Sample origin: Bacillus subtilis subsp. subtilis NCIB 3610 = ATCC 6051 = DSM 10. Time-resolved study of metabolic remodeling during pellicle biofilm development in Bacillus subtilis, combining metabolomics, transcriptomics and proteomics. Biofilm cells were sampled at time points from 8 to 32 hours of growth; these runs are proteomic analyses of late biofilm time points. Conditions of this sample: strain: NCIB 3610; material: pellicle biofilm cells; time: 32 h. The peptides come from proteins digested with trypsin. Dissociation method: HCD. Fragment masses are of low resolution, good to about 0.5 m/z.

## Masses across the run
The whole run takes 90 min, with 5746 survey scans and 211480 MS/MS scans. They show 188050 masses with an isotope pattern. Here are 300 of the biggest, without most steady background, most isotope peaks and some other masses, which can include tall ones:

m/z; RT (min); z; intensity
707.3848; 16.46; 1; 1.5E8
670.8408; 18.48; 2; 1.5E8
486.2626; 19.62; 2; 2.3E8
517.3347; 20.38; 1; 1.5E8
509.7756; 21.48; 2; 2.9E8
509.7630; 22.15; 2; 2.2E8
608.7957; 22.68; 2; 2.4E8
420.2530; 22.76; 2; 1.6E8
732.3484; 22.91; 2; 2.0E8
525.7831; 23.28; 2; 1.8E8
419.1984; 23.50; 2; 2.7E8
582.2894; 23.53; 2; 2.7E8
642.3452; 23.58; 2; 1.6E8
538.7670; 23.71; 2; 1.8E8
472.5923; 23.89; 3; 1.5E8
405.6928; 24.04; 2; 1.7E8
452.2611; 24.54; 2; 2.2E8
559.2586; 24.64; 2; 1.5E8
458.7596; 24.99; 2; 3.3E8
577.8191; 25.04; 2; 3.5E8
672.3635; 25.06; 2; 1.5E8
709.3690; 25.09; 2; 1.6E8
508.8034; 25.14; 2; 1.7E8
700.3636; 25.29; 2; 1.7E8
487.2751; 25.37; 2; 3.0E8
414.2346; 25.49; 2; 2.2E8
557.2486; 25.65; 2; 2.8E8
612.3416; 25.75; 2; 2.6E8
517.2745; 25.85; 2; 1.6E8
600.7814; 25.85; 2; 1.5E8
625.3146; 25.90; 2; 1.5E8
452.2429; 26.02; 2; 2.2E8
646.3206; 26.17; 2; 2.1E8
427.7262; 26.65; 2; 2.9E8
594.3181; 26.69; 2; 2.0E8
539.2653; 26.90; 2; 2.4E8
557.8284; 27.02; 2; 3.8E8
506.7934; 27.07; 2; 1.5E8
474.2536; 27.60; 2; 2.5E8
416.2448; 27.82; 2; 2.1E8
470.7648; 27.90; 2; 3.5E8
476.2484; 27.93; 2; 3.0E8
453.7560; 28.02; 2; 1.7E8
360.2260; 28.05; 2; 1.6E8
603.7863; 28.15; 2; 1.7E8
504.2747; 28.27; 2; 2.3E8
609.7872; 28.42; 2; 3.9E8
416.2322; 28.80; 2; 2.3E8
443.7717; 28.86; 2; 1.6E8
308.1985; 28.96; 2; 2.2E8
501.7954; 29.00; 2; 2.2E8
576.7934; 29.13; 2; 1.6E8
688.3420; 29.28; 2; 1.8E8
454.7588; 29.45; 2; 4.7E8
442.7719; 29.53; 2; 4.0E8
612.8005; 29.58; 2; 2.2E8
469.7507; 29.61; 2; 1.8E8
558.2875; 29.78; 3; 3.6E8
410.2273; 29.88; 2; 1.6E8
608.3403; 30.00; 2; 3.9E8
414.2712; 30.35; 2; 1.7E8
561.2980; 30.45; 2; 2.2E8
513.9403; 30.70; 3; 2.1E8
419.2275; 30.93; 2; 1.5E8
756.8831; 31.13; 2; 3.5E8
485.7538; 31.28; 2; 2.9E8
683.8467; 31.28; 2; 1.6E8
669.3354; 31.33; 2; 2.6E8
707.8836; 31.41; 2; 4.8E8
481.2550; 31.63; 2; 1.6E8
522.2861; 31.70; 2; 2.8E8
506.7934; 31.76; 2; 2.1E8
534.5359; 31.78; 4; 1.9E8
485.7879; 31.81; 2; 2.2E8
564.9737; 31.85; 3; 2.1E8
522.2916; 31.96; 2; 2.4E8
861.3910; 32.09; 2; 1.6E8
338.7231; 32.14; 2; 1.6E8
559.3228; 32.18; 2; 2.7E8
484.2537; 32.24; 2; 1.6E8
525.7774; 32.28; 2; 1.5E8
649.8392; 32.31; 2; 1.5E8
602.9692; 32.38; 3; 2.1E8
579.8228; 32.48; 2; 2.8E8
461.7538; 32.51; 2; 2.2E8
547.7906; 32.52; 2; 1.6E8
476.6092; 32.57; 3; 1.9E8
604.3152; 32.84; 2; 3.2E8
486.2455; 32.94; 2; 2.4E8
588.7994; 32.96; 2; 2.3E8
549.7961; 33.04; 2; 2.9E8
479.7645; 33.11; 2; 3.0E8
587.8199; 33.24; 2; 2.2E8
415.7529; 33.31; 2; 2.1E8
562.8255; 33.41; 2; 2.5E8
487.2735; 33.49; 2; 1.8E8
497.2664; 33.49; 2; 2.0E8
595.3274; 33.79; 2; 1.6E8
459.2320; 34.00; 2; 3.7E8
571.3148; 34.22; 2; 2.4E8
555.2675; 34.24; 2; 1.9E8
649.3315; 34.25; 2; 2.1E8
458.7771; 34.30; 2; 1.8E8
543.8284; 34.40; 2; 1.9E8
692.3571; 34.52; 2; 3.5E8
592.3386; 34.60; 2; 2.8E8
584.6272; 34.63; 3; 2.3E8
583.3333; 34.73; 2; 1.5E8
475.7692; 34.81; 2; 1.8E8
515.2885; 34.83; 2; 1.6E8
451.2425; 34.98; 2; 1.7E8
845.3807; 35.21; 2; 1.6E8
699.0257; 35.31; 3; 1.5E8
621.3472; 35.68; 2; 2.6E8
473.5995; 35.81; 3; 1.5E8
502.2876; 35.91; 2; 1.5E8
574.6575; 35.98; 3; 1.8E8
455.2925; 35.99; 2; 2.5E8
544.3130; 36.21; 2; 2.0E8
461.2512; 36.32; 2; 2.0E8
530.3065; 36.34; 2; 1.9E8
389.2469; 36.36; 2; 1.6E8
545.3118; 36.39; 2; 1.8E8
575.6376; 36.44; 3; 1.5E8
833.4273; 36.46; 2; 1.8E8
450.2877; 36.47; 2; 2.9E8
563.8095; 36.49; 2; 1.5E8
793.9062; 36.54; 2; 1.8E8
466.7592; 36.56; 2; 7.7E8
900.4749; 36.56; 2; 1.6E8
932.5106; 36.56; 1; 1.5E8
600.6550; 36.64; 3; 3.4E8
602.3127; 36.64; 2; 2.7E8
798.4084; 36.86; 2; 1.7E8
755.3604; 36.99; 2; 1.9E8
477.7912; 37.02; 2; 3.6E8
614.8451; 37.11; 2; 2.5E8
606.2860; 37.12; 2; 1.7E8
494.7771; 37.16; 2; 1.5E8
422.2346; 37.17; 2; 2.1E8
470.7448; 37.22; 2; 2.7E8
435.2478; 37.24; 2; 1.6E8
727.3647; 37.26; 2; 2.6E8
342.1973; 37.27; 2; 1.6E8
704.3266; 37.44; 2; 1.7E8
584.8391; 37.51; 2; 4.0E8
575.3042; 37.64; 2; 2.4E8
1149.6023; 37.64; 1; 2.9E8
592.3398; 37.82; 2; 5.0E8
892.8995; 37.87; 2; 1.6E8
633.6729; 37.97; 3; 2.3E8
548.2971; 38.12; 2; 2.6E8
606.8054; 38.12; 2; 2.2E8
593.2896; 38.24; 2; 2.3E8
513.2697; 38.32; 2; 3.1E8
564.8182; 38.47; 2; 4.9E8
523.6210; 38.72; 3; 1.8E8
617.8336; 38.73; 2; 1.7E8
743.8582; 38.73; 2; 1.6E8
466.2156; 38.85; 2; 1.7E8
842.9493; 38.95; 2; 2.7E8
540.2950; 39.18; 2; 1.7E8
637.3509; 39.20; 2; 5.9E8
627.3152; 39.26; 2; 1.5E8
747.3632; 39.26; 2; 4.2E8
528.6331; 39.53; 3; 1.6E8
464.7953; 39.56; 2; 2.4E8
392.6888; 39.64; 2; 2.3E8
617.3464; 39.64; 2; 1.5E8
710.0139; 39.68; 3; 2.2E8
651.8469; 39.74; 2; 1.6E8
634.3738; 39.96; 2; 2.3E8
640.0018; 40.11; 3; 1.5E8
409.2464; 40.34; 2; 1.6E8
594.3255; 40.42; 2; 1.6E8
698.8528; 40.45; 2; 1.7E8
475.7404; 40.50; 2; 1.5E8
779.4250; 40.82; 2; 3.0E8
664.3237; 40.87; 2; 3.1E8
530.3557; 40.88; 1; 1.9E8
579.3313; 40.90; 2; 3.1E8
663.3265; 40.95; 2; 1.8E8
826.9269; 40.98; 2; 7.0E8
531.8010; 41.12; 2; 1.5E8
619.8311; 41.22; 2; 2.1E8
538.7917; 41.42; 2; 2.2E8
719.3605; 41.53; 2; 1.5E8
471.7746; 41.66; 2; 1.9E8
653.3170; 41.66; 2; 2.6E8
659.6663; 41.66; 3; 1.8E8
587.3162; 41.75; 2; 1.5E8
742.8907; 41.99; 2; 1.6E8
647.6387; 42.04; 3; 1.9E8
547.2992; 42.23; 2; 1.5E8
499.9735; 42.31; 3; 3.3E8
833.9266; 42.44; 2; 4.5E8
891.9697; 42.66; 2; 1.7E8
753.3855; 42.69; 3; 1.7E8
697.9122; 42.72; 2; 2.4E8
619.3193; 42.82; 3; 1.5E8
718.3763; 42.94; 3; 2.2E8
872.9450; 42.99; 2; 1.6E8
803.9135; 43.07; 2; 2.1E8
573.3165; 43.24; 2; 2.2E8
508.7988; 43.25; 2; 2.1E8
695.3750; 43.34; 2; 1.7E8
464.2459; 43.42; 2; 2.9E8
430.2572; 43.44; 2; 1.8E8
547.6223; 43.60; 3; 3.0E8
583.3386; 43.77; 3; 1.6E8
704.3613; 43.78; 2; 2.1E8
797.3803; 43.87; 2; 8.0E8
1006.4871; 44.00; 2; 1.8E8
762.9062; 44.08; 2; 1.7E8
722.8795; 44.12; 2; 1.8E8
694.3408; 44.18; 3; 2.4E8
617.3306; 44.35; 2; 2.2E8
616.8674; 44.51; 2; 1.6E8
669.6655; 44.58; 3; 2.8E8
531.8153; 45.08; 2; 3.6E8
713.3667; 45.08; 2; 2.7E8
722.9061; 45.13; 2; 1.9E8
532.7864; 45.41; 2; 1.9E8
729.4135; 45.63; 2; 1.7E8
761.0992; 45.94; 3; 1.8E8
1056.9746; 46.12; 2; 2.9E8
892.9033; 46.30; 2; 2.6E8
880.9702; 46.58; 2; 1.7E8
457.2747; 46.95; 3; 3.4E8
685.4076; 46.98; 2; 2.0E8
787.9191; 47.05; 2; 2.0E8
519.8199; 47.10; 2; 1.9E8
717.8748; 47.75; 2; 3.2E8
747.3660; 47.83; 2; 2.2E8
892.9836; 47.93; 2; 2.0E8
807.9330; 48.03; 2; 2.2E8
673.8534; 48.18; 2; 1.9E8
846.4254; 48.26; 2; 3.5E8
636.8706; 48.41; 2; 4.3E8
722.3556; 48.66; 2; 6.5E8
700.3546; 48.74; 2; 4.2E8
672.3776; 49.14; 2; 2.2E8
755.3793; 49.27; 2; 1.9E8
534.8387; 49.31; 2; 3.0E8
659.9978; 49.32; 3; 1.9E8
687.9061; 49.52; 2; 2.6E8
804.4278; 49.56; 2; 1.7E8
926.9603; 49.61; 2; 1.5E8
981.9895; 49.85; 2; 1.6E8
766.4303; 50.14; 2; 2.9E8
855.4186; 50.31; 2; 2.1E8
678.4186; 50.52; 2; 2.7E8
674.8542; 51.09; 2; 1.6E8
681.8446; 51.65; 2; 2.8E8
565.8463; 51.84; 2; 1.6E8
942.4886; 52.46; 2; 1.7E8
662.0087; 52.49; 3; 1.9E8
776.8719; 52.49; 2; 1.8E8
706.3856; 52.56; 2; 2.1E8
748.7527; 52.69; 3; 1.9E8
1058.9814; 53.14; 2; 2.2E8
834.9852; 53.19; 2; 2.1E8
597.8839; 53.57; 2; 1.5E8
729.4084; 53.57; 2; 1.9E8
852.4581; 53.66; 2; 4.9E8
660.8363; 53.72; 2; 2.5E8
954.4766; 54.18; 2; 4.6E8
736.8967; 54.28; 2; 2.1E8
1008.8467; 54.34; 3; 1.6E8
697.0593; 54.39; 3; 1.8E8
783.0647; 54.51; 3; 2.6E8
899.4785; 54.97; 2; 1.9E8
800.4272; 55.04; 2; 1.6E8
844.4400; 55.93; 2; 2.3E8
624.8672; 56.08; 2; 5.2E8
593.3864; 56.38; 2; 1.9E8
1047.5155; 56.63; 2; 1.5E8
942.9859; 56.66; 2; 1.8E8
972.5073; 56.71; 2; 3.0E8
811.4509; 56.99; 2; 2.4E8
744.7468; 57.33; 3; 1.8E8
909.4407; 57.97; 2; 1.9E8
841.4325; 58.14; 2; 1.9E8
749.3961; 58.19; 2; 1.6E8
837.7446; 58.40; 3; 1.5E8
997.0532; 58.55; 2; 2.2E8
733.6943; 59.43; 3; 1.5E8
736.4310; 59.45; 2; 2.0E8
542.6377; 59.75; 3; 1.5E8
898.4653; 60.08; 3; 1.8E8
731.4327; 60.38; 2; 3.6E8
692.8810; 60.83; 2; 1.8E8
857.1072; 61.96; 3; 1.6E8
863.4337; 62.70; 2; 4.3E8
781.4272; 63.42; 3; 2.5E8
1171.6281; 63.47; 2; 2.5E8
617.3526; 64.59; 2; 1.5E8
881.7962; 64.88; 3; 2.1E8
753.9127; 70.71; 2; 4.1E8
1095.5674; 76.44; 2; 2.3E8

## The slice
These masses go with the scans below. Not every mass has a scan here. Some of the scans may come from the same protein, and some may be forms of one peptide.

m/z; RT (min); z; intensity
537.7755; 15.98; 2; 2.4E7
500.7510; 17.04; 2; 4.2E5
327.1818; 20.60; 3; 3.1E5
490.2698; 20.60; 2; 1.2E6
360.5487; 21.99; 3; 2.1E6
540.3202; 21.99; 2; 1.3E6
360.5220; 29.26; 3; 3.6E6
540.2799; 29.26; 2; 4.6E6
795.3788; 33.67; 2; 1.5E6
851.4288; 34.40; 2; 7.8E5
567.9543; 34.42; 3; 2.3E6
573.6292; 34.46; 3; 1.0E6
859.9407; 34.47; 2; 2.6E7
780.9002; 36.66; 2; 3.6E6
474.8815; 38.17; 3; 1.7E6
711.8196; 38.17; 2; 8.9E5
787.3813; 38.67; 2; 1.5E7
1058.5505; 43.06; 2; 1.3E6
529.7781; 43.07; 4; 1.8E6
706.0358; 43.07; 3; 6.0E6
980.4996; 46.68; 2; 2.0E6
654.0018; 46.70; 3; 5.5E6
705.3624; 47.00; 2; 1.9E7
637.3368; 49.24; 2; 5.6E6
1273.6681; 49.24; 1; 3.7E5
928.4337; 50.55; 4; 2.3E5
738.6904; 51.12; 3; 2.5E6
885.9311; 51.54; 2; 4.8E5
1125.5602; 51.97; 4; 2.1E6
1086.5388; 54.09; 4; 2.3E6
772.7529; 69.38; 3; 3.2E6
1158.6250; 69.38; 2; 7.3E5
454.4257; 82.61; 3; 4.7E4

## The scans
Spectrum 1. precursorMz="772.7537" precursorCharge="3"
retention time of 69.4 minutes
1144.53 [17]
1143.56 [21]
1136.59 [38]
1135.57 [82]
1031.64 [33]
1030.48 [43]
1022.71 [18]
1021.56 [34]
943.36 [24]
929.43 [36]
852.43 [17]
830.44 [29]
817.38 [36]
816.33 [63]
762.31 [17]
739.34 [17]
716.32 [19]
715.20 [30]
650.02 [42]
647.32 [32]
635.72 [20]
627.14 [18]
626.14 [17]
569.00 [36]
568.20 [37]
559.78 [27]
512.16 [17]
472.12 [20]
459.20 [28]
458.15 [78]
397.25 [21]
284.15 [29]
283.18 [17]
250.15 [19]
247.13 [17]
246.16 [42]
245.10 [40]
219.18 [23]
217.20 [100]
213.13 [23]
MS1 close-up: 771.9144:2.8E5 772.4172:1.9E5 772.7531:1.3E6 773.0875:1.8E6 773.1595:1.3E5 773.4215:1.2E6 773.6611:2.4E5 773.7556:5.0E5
Peak identities: 217.20 a2, 245.10 b2, 246.16 y2, 458.15 y4, 459.20 y4 13C, 568.20 y5-18, 647.32 b6, 715.20 y6, 816.33 y7, 817.38 y7 13C, 929.43 y8, 943.36 b9-18, 1030.48 y9, 1031.64 y9 13C, 1143.56 y10, 1144.53 y10 13C
Putative peptide: MISSEVLNSIVLTLTEQPDVK [90%]
Protein: Spore germination protein GerM (gerM, P39072)

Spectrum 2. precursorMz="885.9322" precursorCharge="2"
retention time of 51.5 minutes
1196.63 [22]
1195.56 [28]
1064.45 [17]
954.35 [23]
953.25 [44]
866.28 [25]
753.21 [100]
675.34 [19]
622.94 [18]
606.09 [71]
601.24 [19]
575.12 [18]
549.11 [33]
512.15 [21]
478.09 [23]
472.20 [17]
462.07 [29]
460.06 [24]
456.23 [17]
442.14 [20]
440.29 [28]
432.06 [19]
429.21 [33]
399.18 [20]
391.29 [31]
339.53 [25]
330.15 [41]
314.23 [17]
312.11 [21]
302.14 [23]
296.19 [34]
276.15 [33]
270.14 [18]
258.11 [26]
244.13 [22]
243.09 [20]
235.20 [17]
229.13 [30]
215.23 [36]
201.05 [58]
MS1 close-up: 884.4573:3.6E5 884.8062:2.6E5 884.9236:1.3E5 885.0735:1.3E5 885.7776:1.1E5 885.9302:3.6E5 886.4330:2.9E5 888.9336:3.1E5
Peak identities: 201.05 b2, 258.11 y2-18, 276.15 y2, 296.19 b3-18, 314.23 b3, 391.29 y3, 429.21 b4, 462.07 y4, 549.11 y5, 606.09 y6, 753.21 y7, 866.28 y8, 953.25 y9, 954.35 y9 13C, 1064.45 y10-17, 1195.56 y11, 1196.63 y11 13C
Putative peptide: VTLDFNQSIFGSADEK [99%]
Protein: Spore germination protein GerM (gerM, P39072)

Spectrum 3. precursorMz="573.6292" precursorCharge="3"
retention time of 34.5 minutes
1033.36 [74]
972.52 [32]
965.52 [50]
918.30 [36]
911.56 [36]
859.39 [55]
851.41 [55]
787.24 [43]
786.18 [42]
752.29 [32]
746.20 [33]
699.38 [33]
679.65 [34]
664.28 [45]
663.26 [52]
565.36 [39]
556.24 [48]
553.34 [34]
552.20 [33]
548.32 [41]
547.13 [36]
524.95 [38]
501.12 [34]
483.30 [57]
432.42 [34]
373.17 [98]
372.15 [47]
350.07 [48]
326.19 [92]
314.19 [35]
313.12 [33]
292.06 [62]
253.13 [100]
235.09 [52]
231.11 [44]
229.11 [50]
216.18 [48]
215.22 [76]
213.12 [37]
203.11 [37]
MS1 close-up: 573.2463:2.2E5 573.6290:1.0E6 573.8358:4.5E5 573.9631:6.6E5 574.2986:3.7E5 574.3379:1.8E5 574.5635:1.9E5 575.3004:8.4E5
Peak identities: 215.22 b2, 253.13 y2, 547.13 y10^2, 548.32 b10^2, 752.29 y7
Putative peptide: LTEPVSRPSQVNTGSF [90%]
Protein: Spore germination protein GerM (gerM, P39072)

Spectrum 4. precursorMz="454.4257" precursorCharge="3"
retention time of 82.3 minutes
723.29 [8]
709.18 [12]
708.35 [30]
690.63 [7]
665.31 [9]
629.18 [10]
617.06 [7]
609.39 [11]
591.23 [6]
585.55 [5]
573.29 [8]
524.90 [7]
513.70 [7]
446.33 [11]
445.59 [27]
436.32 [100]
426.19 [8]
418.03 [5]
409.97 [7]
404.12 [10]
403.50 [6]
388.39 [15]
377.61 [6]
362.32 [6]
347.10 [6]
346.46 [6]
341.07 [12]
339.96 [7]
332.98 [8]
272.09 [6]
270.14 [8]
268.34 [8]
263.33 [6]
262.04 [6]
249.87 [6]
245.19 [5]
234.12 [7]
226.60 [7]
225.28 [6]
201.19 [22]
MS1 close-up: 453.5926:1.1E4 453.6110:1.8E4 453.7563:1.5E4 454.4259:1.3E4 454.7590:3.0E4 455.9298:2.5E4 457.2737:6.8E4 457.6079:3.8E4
Peak identities: nothing assigned
Putative peptide: not identified

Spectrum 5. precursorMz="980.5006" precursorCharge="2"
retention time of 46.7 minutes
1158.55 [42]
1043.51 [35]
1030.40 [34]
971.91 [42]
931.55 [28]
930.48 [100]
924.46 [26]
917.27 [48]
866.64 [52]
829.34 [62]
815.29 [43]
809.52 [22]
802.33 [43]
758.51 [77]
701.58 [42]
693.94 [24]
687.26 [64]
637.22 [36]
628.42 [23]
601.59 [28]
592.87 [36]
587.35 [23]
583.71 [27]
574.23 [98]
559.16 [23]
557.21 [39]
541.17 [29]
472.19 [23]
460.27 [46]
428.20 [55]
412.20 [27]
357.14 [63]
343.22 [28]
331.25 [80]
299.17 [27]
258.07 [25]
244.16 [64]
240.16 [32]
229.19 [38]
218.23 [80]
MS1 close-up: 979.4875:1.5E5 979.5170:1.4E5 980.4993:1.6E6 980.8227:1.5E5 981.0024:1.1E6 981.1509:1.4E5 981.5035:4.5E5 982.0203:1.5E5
Peak identities: 218.23 y2, 229.19 b2, 331.25 y3, 343.22 b3, 412.20 b4-18, 460.27 y4, 541.17 b5-18, 559.16 b5, 574.23 y5, 628.42 y12-18^2 or b12-18^2, 637.22 y12^2 or b12^2, 687.26 y6 or b6, 693.94 b13^2, 701.58 y13^2, 758.51 y7, 802.33 b7, 809.52 y15^2, 829.34 y8, 866.64 y16^2, 917.27 b8, 930.48 y9, 931.55 y9 13C, 1030.40 b9, 1043.51 y10, 1158.55 y11
Putative peptide: IDNSEKDDITAAINELAK [99%]
Protein: Spore germination protein GerM (gerM, P39072)

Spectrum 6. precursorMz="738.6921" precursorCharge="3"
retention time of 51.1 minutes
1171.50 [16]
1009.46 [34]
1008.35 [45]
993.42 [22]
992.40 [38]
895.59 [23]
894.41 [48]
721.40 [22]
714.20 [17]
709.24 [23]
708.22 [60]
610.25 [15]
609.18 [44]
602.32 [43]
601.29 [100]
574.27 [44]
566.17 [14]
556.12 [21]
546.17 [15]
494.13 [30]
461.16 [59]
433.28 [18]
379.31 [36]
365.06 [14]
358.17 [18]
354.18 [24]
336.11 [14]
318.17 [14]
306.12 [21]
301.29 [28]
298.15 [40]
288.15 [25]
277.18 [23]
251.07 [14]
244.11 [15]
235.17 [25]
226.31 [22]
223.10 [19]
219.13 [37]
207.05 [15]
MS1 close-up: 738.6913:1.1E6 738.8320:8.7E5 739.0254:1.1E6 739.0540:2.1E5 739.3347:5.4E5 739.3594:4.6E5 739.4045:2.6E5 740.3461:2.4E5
Peak identities: 207.05 a2, 235.17 b2, 301.29 y5^2, 318.17 b3-18, 336.11 b3, 358.17 y3-18 or y6^2, 546.17 y9^2, 601.29 y5, 602.32 y5 13C, 714.20 y6, 992.40 y8, 993.42 y8 13C
Putative peptide: YATLMEWNNVDYLPQQTK [99%]
Protein: Probable hydrolase YhcX (yhcX, P54608)

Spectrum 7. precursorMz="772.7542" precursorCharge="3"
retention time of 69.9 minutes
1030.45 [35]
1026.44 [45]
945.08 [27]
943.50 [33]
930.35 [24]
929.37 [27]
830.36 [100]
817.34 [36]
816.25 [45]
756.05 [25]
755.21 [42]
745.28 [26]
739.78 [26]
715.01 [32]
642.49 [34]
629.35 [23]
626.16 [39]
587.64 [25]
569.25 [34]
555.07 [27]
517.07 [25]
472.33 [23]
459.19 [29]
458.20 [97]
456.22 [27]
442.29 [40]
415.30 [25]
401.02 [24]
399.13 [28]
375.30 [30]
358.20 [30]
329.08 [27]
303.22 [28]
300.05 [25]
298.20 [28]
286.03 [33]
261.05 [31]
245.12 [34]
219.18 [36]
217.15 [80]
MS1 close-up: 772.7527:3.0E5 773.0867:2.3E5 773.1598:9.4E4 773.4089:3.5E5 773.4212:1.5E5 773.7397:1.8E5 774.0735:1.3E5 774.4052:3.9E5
Same precursor as scan 1. The peaks in common include scan 1's b2, y4, y6, y7, y8 and y9.
Peak identities: 217.15 a2, 245.12 b2, 358.20 y6^2, 401.02 b4-18, 458.20 y4, 459.19 y4 13C, 587.64 b11^2, 629.35 b6-18, 715.01 y6, 816.25 y7, 929.37 y8, 1030.45 y9
Putative peptide: MISSEVLNSIVLTLTEQPDVK [90%]
Protein: Spore germination protein GerM (gerM, P39072)

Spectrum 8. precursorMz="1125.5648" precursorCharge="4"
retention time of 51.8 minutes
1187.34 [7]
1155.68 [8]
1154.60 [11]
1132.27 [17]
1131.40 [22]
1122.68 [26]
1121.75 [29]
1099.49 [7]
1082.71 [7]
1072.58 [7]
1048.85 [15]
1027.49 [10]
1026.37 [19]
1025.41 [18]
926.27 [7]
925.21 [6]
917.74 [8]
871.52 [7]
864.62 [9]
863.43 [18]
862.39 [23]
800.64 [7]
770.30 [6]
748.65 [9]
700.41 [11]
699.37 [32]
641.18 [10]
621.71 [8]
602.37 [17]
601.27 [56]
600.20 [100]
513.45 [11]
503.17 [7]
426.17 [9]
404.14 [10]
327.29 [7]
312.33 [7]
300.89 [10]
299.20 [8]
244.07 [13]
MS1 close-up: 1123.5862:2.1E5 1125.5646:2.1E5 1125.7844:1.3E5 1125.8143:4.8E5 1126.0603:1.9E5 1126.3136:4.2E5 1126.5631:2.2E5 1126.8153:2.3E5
Peak identities: 244.07 b2, 300.89 b3 or y5^2, 404.14 y3, 503.17 y4, 513.45 y8^2, 600.20 y5, 641.18 b6, 699.37 y6, 700.41 y6 13C, 770.30 b7, 800.64 y13^2, 862.39 y7, 871.52 b8, 925.21 b9-17, 1025.41 y8, 1072.58 b21-18^2, 1131.40 b22^2, 1154.60 y9, 1155.68 y9 13C
Putative peptide: KDGINLETAGVNDLTATHPLTVYYLAENEDSEYYVPVTKR [90%]
Protein: Spore germination protein GerM (gerM, P39072)

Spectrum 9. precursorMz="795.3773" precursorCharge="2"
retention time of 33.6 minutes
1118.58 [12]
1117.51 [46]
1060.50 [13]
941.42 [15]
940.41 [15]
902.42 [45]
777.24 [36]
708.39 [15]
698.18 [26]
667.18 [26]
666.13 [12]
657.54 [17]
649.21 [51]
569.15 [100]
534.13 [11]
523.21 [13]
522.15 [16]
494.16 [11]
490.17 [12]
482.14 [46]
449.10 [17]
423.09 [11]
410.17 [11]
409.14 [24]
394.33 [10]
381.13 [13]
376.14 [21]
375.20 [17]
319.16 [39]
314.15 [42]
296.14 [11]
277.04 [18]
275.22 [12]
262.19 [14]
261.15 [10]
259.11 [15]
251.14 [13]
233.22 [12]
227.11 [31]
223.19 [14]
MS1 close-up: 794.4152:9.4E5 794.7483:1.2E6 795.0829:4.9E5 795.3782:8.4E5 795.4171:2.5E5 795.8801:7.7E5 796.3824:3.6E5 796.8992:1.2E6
Peak identities: 259.11 b2-18, 262.19 y2, 277.04 b2, 375.20 y3, 394.33 y7-18^2, 490.17 y4, 569.15 b6-18, 657.54 y13^2, 902.42 y8, 1060.50 y10, 1117.51 y11, 1118.58 y11 13C
Putative peptide: EM(+15.99)PVGGTPISDDLSR [99%]
Protein: Spore germination protein GerM (gerM, P39072)

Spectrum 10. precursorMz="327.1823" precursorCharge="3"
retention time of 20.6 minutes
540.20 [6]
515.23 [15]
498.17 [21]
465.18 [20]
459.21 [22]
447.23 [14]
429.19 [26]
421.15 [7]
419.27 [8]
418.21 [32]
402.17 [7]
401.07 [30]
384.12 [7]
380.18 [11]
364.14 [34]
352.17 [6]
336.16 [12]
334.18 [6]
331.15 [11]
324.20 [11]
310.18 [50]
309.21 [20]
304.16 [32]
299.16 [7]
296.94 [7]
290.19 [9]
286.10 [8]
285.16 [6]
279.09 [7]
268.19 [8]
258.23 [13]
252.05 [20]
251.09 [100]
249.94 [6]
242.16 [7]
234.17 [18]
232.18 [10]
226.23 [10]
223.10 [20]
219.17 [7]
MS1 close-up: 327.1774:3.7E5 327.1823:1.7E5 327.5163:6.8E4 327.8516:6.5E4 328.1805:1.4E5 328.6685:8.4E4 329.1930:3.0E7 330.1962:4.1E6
Peak identities: 223.10 a2, 251.09 b2, 258.23 y4^2, 286.10 y2-18, 304.16 y2, 336.16 a3, 364.14 b3, 418.21 y3, 419.27 y3 13C, 447.23 b4-18, 465.18 b4, 515.23 y4
Putative peptide: LHITPNER [99%]
Protein: Probable hydrolase YhcX (yhcX, P54608)

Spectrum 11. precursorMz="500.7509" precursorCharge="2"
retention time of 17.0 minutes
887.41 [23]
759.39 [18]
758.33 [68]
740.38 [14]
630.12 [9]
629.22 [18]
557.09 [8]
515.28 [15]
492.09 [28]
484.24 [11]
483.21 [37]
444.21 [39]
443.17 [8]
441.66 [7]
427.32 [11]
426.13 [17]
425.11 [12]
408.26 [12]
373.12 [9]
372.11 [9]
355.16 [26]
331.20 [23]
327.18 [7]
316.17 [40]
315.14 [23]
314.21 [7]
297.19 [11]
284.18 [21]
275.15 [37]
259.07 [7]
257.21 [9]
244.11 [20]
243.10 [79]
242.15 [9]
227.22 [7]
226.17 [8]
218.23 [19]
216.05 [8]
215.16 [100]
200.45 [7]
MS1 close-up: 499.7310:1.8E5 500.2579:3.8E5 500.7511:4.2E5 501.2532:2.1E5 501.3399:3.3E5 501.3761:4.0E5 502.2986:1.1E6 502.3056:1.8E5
Peak identities: 215.16 a2, 226.17 b2-17, 243.10 b2, 315.14 y6^2, 316.17 y3, 355.16 b3-17, 372.11 b3, 444.21 y4, 515.28 y5, 557.09 b5, 629.22 y6, 630.12 y6 13C, 758.33 y7, 759.39 y7 13C, 887.41 y8
Putative peptide: LEENAKPAE [99%]
Protein: Putative transport protein YueF (yueF, O32095)

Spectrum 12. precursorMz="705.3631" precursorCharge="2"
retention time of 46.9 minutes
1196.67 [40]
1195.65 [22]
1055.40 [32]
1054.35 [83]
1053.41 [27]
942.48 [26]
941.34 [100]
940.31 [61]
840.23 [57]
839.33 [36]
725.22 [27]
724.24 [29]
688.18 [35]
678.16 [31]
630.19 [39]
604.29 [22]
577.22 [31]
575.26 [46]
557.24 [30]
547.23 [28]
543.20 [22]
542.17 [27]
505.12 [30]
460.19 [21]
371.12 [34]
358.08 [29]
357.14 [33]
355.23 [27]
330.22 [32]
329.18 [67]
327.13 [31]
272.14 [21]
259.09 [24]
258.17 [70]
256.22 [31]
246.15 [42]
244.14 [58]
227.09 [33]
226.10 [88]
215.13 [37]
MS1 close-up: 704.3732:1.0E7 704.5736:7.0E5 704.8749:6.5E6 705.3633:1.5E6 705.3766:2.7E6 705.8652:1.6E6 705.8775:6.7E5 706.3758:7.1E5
Peak identities: 226.10 b3-18, 244.14 b3, 246.15 y2, 329.18 a4, 357.14 b4, 577.22 y5, 724.24 y6, 839.33 y7, 940.31 y8, 1053.41 y9
Putative peptide: VSGLLTDFSEDVK [99%]
Protein: Spore germination protein GerM (gerM, P39072)

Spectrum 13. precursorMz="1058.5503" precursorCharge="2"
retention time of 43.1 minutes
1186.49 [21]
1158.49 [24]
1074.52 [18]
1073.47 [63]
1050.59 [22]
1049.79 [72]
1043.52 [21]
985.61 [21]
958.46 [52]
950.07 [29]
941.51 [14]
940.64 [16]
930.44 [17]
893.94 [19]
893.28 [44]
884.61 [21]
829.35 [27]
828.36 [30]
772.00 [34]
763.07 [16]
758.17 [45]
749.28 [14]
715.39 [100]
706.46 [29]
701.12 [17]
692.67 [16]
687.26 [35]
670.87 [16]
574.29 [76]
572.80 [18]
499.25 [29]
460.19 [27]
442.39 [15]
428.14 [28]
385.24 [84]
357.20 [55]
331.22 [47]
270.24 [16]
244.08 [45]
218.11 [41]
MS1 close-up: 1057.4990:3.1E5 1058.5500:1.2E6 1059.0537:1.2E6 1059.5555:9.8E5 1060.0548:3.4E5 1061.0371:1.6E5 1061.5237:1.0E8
Against scan 5, the neutral mass is about 156.10 Da heavier. Shared peaks include that scan's y2, y3, y4, y5 and y10. Shifted by that mass: that scan's b2 to 385.24 (b3 here), b3 to 499.25 (b4 here), b5 to 715.39 (b6 here), b7 to 958.46 (b8 here), b8 to 1073.47 (b9 here).
Peak identities: 218.11 y2, 270.24 b2, 331.22 y3, 357.20 a3, 385.24 b3, 460.19 y4, 499.25 b4, 574.29 y5, 687.26 y6, 715.39 b6, 772.00 b14^2, 930.44 y9 or a8, 950.07 b17^2, 958.46 b8, 985.61 b18^2, 1043.52 y10, 1049.79 prec-18^2, 1073.47 b9, 1074.52 b9 13C, 1158.49 y11 or a10, 1186.49 b10
Putative peptide: RIDNSEKDDITAAINELAK [99%]
Protein: Spore germination protein GerM (gerM, P39072)

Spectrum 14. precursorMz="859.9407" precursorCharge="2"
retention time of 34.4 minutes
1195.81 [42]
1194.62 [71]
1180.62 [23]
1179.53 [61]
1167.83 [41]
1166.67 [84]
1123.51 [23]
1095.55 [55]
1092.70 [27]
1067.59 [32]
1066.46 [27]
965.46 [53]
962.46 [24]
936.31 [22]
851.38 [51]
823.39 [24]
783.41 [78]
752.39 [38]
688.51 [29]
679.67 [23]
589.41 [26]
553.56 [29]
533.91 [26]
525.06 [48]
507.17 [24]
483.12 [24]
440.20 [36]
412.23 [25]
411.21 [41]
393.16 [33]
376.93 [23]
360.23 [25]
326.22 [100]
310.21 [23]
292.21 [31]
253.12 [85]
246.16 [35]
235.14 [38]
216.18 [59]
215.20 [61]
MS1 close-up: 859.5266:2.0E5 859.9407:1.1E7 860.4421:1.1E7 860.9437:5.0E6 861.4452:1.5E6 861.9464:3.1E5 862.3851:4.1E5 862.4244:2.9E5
Same neutral mass as scan 3, at another charge and at about the same time. Shared peaks include that scan's b2, y2 and y7.
Peak identities: 215.20 b2, 253.12 y2, 310.21 y3, 326.22 b3-18, 393.16 y4-18, 411.21 y4, 507.17 y5-18, 688.51 y13^2, 752.39 y7, 783.41 b7, 851.38 prec-18^2, 936.31 y9, 1092.70 y10, 1095.55 b10, 1179.53 y11, 1180.62 y11 13C, 1194.62 b11, 1195.81 b11 13C
Putative peptide: LTEPVSRPSQVNTGSF [99%]
Protein: Spore germination protein GerM (gerM, P39072)

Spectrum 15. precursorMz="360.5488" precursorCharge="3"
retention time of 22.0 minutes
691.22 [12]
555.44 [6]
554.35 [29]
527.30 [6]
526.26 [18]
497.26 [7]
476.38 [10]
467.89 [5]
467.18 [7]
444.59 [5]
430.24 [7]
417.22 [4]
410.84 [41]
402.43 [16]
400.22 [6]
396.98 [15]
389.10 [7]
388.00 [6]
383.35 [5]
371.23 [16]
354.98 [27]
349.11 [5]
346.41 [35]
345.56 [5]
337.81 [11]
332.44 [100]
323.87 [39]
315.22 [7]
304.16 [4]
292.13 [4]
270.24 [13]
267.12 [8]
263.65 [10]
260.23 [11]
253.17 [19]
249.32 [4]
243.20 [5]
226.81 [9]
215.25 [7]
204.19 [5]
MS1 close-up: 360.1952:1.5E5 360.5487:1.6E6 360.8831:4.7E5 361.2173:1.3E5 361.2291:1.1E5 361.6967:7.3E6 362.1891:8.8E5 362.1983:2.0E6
Peak identities: 243.20 y2-17, 249.32 b4^2, 253.17 b2-17, 260.23 y2, 263.65 y4^2, 270.24 b2, 292.13 y5^2, 346.41 b6^2, 349.11 y6^2, 371.23 y3-18, 383.35 b3, 389.10 y3, 410.84 b7^2, 467.18 b8^2, 497.26 b4, 526.26 y4, 527.30 y4 13C, 554.35 b5, 555.44 b5 13C, 691.22 b6
Putative peptide: LRINGHELK [99%]
Protein: Spore germination protein GerM (gerM, P39072)

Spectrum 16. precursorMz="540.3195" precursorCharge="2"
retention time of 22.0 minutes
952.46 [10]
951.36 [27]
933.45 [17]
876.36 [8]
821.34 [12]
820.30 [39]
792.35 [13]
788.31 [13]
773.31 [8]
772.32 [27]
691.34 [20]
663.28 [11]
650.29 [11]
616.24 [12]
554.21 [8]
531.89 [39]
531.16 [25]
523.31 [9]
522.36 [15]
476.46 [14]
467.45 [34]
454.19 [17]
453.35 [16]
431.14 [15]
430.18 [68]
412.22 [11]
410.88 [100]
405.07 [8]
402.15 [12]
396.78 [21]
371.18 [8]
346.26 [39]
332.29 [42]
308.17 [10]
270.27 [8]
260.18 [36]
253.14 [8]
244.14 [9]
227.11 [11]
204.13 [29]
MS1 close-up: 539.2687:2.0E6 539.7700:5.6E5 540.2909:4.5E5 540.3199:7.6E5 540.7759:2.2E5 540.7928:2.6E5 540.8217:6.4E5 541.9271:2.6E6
Same neutral mass as scan 15, at another charge and at about the same time. The peaks in common include that scan's b2, b5, b6, b6^2, b7^2, b8^2 and y2.
Peak identities: 253.14 b2-17, 260.18 y2, 270.27 b2, 346.26 b6^2, 371.18 y3-18, 410.88 b7^2, 467.45 b8^2, 531.16 prec-18^2, 554.21 b5, 691.34 b6, 792.35 y7-18 or a7, 820.30 b7, 821.34 b7 13C, 933.45 b8
Putative peptide: LRINGHELK [95%]
Protein: Spore germination protein GerM (gerM, P39072)

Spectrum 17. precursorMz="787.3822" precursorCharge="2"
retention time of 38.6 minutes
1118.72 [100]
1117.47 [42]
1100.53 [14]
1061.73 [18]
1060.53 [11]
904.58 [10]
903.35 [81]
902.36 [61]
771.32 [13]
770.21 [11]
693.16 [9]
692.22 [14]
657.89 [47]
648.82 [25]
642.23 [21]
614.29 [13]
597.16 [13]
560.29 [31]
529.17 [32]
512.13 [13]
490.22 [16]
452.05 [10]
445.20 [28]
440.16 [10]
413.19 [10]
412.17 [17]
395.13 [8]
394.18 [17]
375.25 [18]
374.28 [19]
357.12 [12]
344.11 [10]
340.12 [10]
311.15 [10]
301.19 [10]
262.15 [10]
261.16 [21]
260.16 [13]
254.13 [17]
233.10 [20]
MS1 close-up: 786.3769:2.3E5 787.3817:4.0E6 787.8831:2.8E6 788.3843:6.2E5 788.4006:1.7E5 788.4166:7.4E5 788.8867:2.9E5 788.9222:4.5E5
Compared with scan 9, the neutral mass is about 15.99 Da lighter. Shared peaks include that scan's y2, y4, y8, y10 and y11. Moved by the same mass: that scan's b2 to 261.16.
Peak identities: 233.10 a2, 261.16 b2, 262.15 y2, 340.12 b3-18, 357.12 y3-18, 440.16 b4-17, 490.22 y4, 692.22 y6, 902.36 y8, 1060.53 y10, 1117.47 y11
Putative peptide: EMPVGGTPISDDLSR [99%]
Protein: Spore germination protein GerM (gerM, P39072)

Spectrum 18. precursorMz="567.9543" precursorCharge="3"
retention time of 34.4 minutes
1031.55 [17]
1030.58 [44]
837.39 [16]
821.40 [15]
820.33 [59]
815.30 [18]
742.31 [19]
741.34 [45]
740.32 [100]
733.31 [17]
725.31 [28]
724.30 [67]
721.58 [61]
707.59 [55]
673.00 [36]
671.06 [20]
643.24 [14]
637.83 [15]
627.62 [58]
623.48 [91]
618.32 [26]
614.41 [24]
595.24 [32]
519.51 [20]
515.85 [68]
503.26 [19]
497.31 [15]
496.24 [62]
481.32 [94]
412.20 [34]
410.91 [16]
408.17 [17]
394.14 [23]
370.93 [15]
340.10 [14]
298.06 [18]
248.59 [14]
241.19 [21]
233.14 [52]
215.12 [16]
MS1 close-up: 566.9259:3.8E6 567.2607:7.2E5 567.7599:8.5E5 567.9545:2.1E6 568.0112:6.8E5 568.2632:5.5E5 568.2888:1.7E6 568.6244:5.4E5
Against scan 17, this peptide measures about 128.09 Da heavier. Moved by the same mass: scan 17's y4 to 618.32 (y5 here), y6 to 820.33 (y7 here), y8 to 1030.58 (y9 here).
Peak identities: 233.14 a2, 340.10 b3-18, 410.91 y7^2, 481.32 y14^3, 496.24 b5-18, 497.31 b5-18 13C, 503.26 y4, 515.85 y9^2, 595.24 y11^2, 614.41 y12-18^2, 618.32 y5, 623.48 y12^2, 673.00 y13^2, 721.58 y14^2, 733.31 y6, 820.33 y7, 821.40 y7 13C, 1030.58 y9, 1031.55 y9 13C
Putative peptide: EMPVGGTPISDDLSRK [99%]
Protein: Spore germination protein GerM (gerM, P39072)

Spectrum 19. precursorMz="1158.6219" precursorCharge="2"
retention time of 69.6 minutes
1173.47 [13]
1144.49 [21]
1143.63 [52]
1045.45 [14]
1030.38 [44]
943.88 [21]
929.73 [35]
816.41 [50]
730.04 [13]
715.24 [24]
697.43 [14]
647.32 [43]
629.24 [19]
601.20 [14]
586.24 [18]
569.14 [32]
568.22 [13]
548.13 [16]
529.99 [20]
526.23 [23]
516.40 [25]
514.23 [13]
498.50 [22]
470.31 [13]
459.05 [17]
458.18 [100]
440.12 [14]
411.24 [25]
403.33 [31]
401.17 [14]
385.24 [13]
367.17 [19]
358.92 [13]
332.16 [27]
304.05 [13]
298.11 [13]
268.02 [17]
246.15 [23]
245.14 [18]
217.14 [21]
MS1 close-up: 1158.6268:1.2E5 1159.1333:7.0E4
Same neutral mass as scan 1, at another charge and at about the same time. The peaks in common include scan 1's b2, b6, y2, y4, y6, y7, y9 and y10.
Peak identities: 217.14 a2, 245.14 b2, 246.15 y2, 304.05 a3, 332.16 b3, 401.17 b4-18, 458.18 y4, 459.05 y4 13C, 548.13 b5, 568.22 y5-18, 586.24 y5, 629.24 b6-18, 647.32 b6, 697.43 y6-18, 715.24 y6, 816.41 y7, 1030.38 y9, 1143.63 y10, 1144.49 y10 13C
Putative peptide: MISSEVLNSIVLTLTEQPDVK [99%]
Protein: Spore germination protein GerM (gerM, P39072)

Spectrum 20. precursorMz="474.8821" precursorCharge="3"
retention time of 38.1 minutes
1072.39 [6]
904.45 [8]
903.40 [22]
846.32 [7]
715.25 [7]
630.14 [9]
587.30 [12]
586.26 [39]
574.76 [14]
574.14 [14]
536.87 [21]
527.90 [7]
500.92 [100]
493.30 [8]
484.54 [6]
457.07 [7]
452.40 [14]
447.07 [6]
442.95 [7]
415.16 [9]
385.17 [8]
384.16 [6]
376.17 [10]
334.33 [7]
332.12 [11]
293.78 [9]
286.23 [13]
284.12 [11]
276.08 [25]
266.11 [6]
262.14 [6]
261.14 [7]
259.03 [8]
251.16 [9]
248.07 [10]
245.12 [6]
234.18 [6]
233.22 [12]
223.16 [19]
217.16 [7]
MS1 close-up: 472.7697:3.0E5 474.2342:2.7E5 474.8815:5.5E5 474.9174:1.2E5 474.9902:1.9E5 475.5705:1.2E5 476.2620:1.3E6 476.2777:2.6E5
Peak identities: 245.12 y3^2, 248.07 a2, 276.08 b2, 286.23 y2-17, 293.78 y4^2, 334.33 y8^3, 415.16 y6-17^2 or y6-18^2, 452.40 y7^2, 500.92 y8^2, 574.76 y9^2, 586.26 y4, 587.30 y4 13C, 715.25 y5, 846.32 y6, 903.40 y7, 904.45 y7 13C
Putative peptide: DC(+57.02)FPGMEPWKR [99%]
Protein: Probable hydrolase YhcX (yhcX, P54608)

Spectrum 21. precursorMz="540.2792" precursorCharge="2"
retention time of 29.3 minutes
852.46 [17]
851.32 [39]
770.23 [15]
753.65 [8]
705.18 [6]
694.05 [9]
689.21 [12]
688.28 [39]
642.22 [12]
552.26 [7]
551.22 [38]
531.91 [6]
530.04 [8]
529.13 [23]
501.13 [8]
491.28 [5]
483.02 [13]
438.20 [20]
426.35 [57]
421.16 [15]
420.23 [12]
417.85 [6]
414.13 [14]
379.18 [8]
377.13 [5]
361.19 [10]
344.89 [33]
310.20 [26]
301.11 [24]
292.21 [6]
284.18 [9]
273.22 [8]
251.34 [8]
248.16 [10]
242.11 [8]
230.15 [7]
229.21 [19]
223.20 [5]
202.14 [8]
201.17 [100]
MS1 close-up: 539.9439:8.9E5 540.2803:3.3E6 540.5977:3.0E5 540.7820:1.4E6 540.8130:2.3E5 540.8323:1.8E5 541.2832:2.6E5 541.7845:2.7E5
Peak identities: 201.17 a2, 292.21 y2-18, 310.20 y2, 344.89 y5^2, 420.23 y3-18, 421.16 y3-17, 426.35 y6^2, 438.20 y3, 483.02 y7^2, 501.13 a4, 529.13 b4, 530.04 b4 13C, 551.22 y4, 552.26 y4 13C, 642.22 b5, 688.28 y5, 689.21 y5 13C, 770.23 b6, 851.32 y6, 852.46 y6 13C
Putative peptide: DIYHIQYK [99%]
Protein: Probable hydrolase YhcX (yhcX, P54608)

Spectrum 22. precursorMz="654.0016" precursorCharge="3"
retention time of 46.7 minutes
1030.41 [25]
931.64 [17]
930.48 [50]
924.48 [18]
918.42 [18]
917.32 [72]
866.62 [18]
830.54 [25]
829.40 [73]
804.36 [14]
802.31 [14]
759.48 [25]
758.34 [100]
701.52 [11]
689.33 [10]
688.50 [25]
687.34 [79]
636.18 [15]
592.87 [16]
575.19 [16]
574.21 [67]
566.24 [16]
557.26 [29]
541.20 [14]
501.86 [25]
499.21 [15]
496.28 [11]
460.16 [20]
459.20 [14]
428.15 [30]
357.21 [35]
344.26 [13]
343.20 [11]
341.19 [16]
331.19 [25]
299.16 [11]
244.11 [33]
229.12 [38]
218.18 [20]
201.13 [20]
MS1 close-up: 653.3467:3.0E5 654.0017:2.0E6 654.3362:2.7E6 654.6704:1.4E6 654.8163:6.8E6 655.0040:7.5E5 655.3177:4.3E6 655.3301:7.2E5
Same neutral mass as scan 5, at another charge and at about the same time. Shared peaks include that scan's y3, y4, y5, y7, y8, y9, y13^2 and y16^2.
Peak identities: 201.13 a2 or y2-17, 218.18 y2, 229.12 b2, 331.19 y3, 343.20 b3, 344.26 b6^2 or y6^2, 459.20 b8^2, 460.16 y4, 541.20 b5-18, 557.26 y5-17 or b10-18^2, 566.24 b10^2, 574.21 y5, 575.19 y5 13C, 592.87 b11-18^2, 687.34 y6, 688.50 y6 13C, 701.52 y13^2, 758.34 y7, 759.48 y7 13C, 802.31 b7, 829.40 y8, 830.54 y8 13C, 866.62 y16^2, 917.32 b8, 918.42 b8 13C, 930.48 y9, 931.64 y9 13C, 1030.41 b9
Putative peptide: IDNSEKDDITAAINELAK [99%]
Protein: Spore germination protein GerM (gerM, P39072)

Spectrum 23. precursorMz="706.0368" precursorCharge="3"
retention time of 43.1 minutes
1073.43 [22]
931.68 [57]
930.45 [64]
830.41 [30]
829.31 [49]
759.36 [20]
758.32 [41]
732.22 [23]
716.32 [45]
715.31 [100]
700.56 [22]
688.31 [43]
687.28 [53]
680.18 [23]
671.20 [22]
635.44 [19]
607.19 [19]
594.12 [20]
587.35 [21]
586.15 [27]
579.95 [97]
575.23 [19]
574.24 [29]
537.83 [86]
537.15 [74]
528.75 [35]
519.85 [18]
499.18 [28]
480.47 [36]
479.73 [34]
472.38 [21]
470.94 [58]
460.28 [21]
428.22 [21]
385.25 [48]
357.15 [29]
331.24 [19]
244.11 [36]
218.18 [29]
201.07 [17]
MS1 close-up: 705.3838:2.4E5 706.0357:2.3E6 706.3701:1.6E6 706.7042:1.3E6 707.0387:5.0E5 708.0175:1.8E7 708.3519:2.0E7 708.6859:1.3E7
Same neutral mass as scan 13, in a different charge state and at about the same time. Recurring here: scan 13's b3, b4, b9, y2, y3, y4, y5 and y6.
Peak identities: 201.07 y2-17, 218.18 y2, 331.24 y3, 357.15 a3, 385.25 b3, 460.28 y4, 479.73 b8^2, 499.18 b4, 537.15 b9^2, 574.24 y5, 579.95 y11^2, 586.15 b5, 594.12 b10^2, 635.44 b11-18^2, 671.20 b12-17^2 or b12-18^2, 680.18 b12^2, 687.28 y6, 715.31 b6 or b13^2, 758.32 y7, 759.36 y7 13C, 829.31 y8, 830.41 y8 13C, 930.45 y9, 1073.43 b9
Putative peptide: RIDNSEKDDITAAINELAK [99%]
Protein: Spore germination protein GerM (gerM, P39072)

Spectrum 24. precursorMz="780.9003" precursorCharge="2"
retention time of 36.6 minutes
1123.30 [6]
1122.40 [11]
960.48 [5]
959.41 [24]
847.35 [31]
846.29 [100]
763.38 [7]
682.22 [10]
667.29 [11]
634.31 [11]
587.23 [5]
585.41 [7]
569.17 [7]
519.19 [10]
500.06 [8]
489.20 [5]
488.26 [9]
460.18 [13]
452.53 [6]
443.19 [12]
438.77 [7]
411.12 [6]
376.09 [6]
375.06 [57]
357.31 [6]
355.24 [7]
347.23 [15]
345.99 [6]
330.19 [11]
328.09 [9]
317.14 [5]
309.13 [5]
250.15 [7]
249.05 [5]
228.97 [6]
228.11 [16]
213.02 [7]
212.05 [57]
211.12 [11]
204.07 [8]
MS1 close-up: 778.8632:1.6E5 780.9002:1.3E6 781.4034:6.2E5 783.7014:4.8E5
Peak identities: 211.12 b2-17, 228.11 b2, 330.19 y3-17, 347.23 y3, 375.06 y7^2, 411.12 a4, 519.19 y5, 634.31 y6, 667.29 y12^2, 846.29 y8, 847.35 y8 13C, 959.41 y9, 960.48 y9 13C, 1122.40 y10, 1123.30 y10 13C
Putative peptide: INPNYLPDDTASIK [99%]
Protein: Probable hydrolase YhcX (yhcX, P54608)

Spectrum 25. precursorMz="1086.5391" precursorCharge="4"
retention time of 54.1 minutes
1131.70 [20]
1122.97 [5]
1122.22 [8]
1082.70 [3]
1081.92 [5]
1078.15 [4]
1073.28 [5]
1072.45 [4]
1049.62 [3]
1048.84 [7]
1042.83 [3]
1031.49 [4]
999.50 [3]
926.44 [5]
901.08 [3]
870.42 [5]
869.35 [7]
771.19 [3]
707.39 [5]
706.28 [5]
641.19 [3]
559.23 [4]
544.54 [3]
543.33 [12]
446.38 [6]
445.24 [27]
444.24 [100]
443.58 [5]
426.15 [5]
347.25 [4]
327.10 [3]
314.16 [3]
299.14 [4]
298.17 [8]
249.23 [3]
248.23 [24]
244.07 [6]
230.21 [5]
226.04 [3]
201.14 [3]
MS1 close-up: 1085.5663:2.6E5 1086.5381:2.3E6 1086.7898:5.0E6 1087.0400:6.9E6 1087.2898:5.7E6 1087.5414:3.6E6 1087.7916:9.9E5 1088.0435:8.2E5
Against scan 8, the neutral mass is about 156.10 Da lighter. Recurring here: that scan's b2 and b6. Shifted by that mass: that scan's y3 to 248.23 (y2 here), y4 to 347.25 (y3 here), y5 to 444.24 (y4 here), y6 to 543.33 (y5 here), y7 to 706.28 (y6 here).
Peak identities: 226.04 b2-18, 244.07 b2, 248.23 y2, 347.25 y3, 444.24 y4, 445.24 y4 13C, 543.33 y5, 641.19 b6, 706.28 y6, 869.35 y7, 870.42 y7 13C, 999.50 b10
Putative peptide: KDGINLETAGVNDLTATHPLTVYYLAENEDSEYYVPVTK [90%]
Protein: Spore germination protein GerM (gerM, P39072)

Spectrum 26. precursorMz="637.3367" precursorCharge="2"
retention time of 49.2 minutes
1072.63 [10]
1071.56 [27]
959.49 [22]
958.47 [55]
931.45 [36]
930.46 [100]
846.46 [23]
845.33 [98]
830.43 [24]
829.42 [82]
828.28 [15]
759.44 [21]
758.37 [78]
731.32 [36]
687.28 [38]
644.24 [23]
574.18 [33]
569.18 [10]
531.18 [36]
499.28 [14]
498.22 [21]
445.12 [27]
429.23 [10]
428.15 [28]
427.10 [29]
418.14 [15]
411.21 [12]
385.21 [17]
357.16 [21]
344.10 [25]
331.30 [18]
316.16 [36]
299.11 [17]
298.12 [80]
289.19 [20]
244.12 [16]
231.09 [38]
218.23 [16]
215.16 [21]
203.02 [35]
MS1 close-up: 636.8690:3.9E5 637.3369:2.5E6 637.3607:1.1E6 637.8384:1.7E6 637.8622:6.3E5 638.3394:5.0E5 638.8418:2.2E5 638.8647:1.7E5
Compared with scan 22, the neutral mass is about 686.32 Da lighter. Recurring here: scan 22's y2, y3, y5, y6, y7, y8 and y9. Shifted by that mass: scan 22's b8 to 231.09 (b2 here), b9 to 344.10 (b3 here).
Peak identities: 203.02 a2, 218.23 y2, 231.09 b2, 316.16 a3, 331.30 y3, 344.10 b3, 427.10 b4-18, 445.12 b4, 498.22 b5-18, 569.18 b6-18, 574.18 y5, 687.28 y6, 758.37 y7, 759.44 y7 13C, 829.42 y8, 830.43 y8 13C, 930.46 y9, 931.45 y9 13C
Putative peptide: DDITAAINELAK [99%]
Protein: Spore germination protein GerM (gerM, P39072)

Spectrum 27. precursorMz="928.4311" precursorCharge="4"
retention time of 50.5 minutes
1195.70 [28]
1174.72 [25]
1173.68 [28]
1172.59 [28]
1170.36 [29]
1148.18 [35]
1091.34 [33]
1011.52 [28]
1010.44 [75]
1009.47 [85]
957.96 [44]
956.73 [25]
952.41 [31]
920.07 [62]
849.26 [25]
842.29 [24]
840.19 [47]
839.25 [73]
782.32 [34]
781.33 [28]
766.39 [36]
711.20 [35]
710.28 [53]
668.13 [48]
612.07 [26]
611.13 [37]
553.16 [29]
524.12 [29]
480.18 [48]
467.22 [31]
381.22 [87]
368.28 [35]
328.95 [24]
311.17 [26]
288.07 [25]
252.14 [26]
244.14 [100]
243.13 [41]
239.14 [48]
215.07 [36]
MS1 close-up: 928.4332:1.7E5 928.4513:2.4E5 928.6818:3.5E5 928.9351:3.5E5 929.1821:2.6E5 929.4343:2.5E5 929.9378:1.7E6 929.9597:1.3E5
Peak identities: 239.14 b2, 244.14 y2, 381.22 y3, 480.18 y4, 553.16 b4, 611.13 y5, 668.13 b5, 710.28 y6, 781.33 b6, 839.25 y7, 840.19 y7 13C, 952.41 y8, 956.73 b16^2, 957.96 y17^2 or b25^3, 1009.47 y9, 1091.34 b19^2, 1172.59 y10, 1195.70 b21-18^2
Putative peptide: HTWQDITDDGYITNHNPDGLNMYGIEVMVHPK [99%]
Protein: Probable hydrolase YhcX (yhcX, P54608)

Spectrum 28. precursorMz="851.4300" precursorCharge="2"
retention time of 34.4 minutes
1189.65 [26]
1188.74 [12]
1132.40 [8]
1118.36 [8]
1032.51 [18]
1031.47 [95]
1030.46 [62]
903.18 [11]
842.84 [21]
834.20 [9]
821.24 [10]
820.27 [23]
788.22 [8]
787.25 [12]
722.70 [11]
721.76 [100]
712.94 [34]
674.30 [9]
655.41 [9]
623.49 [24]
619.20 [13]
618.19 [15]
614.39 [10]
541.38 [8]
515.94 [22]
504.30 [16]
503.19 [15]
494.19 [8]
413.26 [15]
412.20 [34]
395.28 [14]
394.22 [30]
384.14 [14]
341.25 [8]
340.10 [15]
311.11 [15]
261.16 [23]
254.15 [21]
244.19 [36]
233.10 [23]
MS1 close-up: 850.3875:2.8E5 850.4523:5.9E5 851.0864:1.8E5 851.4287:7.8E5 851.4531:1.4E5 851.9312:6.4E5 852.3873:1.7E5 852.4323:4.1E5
The same neutral mass as scan 18, in a different charge state and at about the same time. Recurring here: that scan's y4, y5, y7, y9, y9^2, y12^2 and y14^2.
Peak identities: 233.10 a2, 340.10 b3-18, 503.19 y4, 515.94 y9^2, 614.39 y12-18^2, 618.19 y5, 623.49 y12^2, 721.76 y14^2, 787.25 y15^2, 820.27 y7, 821.24 y7 13C, 1030.46 y9
Putative peptide: EMPVGGTPISDDLSRK [99%]
Protein: Spore germination protein GerM (gerM, P39072)

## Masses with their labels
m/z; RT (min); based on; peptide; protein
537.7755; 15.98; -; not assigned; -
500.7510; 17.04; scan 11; LEENAKPAE; yueF
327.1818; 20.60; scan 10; LHITPNER; yhcX
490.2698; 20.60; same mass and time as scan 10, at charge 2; LHITPNER; yhcX
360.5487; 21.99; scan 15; LRINGHELK; gerM
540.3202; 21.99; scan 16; LRINGHELK; gerM
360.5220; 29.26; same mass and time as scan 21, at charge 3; DIYHIQYK; yhcX
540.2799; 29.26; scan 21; DIYHIQYK; yhcX
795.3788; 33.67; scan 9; EM(+15.99)PVGGTPISDDLSR; gerM
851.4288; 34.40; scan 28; EMPVGGTPISDDLSRK; gerM
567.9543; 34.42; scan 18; EMPVGGTPISDDLSRK; gerM
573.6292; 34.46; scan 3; LTEPVSRPSQVNTGSF; gerM
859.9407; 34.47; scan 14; LTEPVSRPSQVNTGSF; gerM
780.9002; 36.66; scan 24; INPNYLPDDTASIK; yhcX
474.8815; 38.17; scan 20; DC(+57.02)FPGMEPWKR; yhcX
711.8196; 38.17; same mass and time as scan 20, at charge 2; DC(+57.02)FPGMEPWKR; yhcX
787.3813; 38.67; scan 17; EMPVGGTPISDDLSR; gerM
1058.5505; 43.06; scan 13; RIDNSEKDDITAAINELAK; gerM
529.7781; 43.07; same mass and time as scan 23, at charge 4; RIDNSEKDDITAAINELAK; gerM
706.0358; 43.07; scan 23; RIDNSEKDDITAAINELAK; gerM
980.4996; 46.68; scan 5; IDNSEKDDITAAINELAK; gerM
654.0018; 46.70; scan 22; IDNSEKDDITAAINELAK; gerM
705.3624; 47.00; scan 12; VSGLLTDFSEDVK; gerM
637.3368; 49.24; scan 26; DDITAAINELAK; gerM
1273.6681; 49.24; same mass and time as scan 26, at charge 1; DDITAAINELAK; gerM
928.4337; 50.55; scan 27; HTWQDITDDGYITNHNPDGLNMYGIEVMVHPK; yhcX
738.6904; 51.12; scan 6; YATLMEWNNVDYLPQQTK; yhcX
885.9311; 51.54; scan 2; VTLDFNQSIFGSADEK; gerM
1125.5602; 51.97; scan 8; KDGINLETAGVNDLTATHPLTVYYLAENEDSEYYVPVTKR; gerM
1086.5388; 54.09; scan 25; KDGINLETAGVNDLTATHPLTVYYLAENEDSEYYVPVTK; gerM
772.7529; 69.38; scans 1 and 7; MISSEVLNSIVLTLTEQPDVK; gerM
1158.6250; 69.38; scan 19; MISSEVLNSIVLTLTEQPDVK; gerM
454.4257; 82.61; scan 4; not assigned; -

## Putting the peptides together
- Scans 1, 2, 3, 5, 7, 8, 9, 12, 13, 14, 15, 16, 17, 18, 19, 22, 23, 25, 26 and 28: 12 peptides of Spore germination protein GerM (gerM, P39072). These scans cover residues 183-264, 269-281, 293-308, 311-331 and 351-366 of its 366 residues.
- Scans 6, 10, 20, 21, 24 and 27: 6 peptides of Probable hydrolase YhcX (yhcX, P54608). These scans cover residues 33-43, 84-115, 189-220, 346-353 and 505-512 of its 513 residues.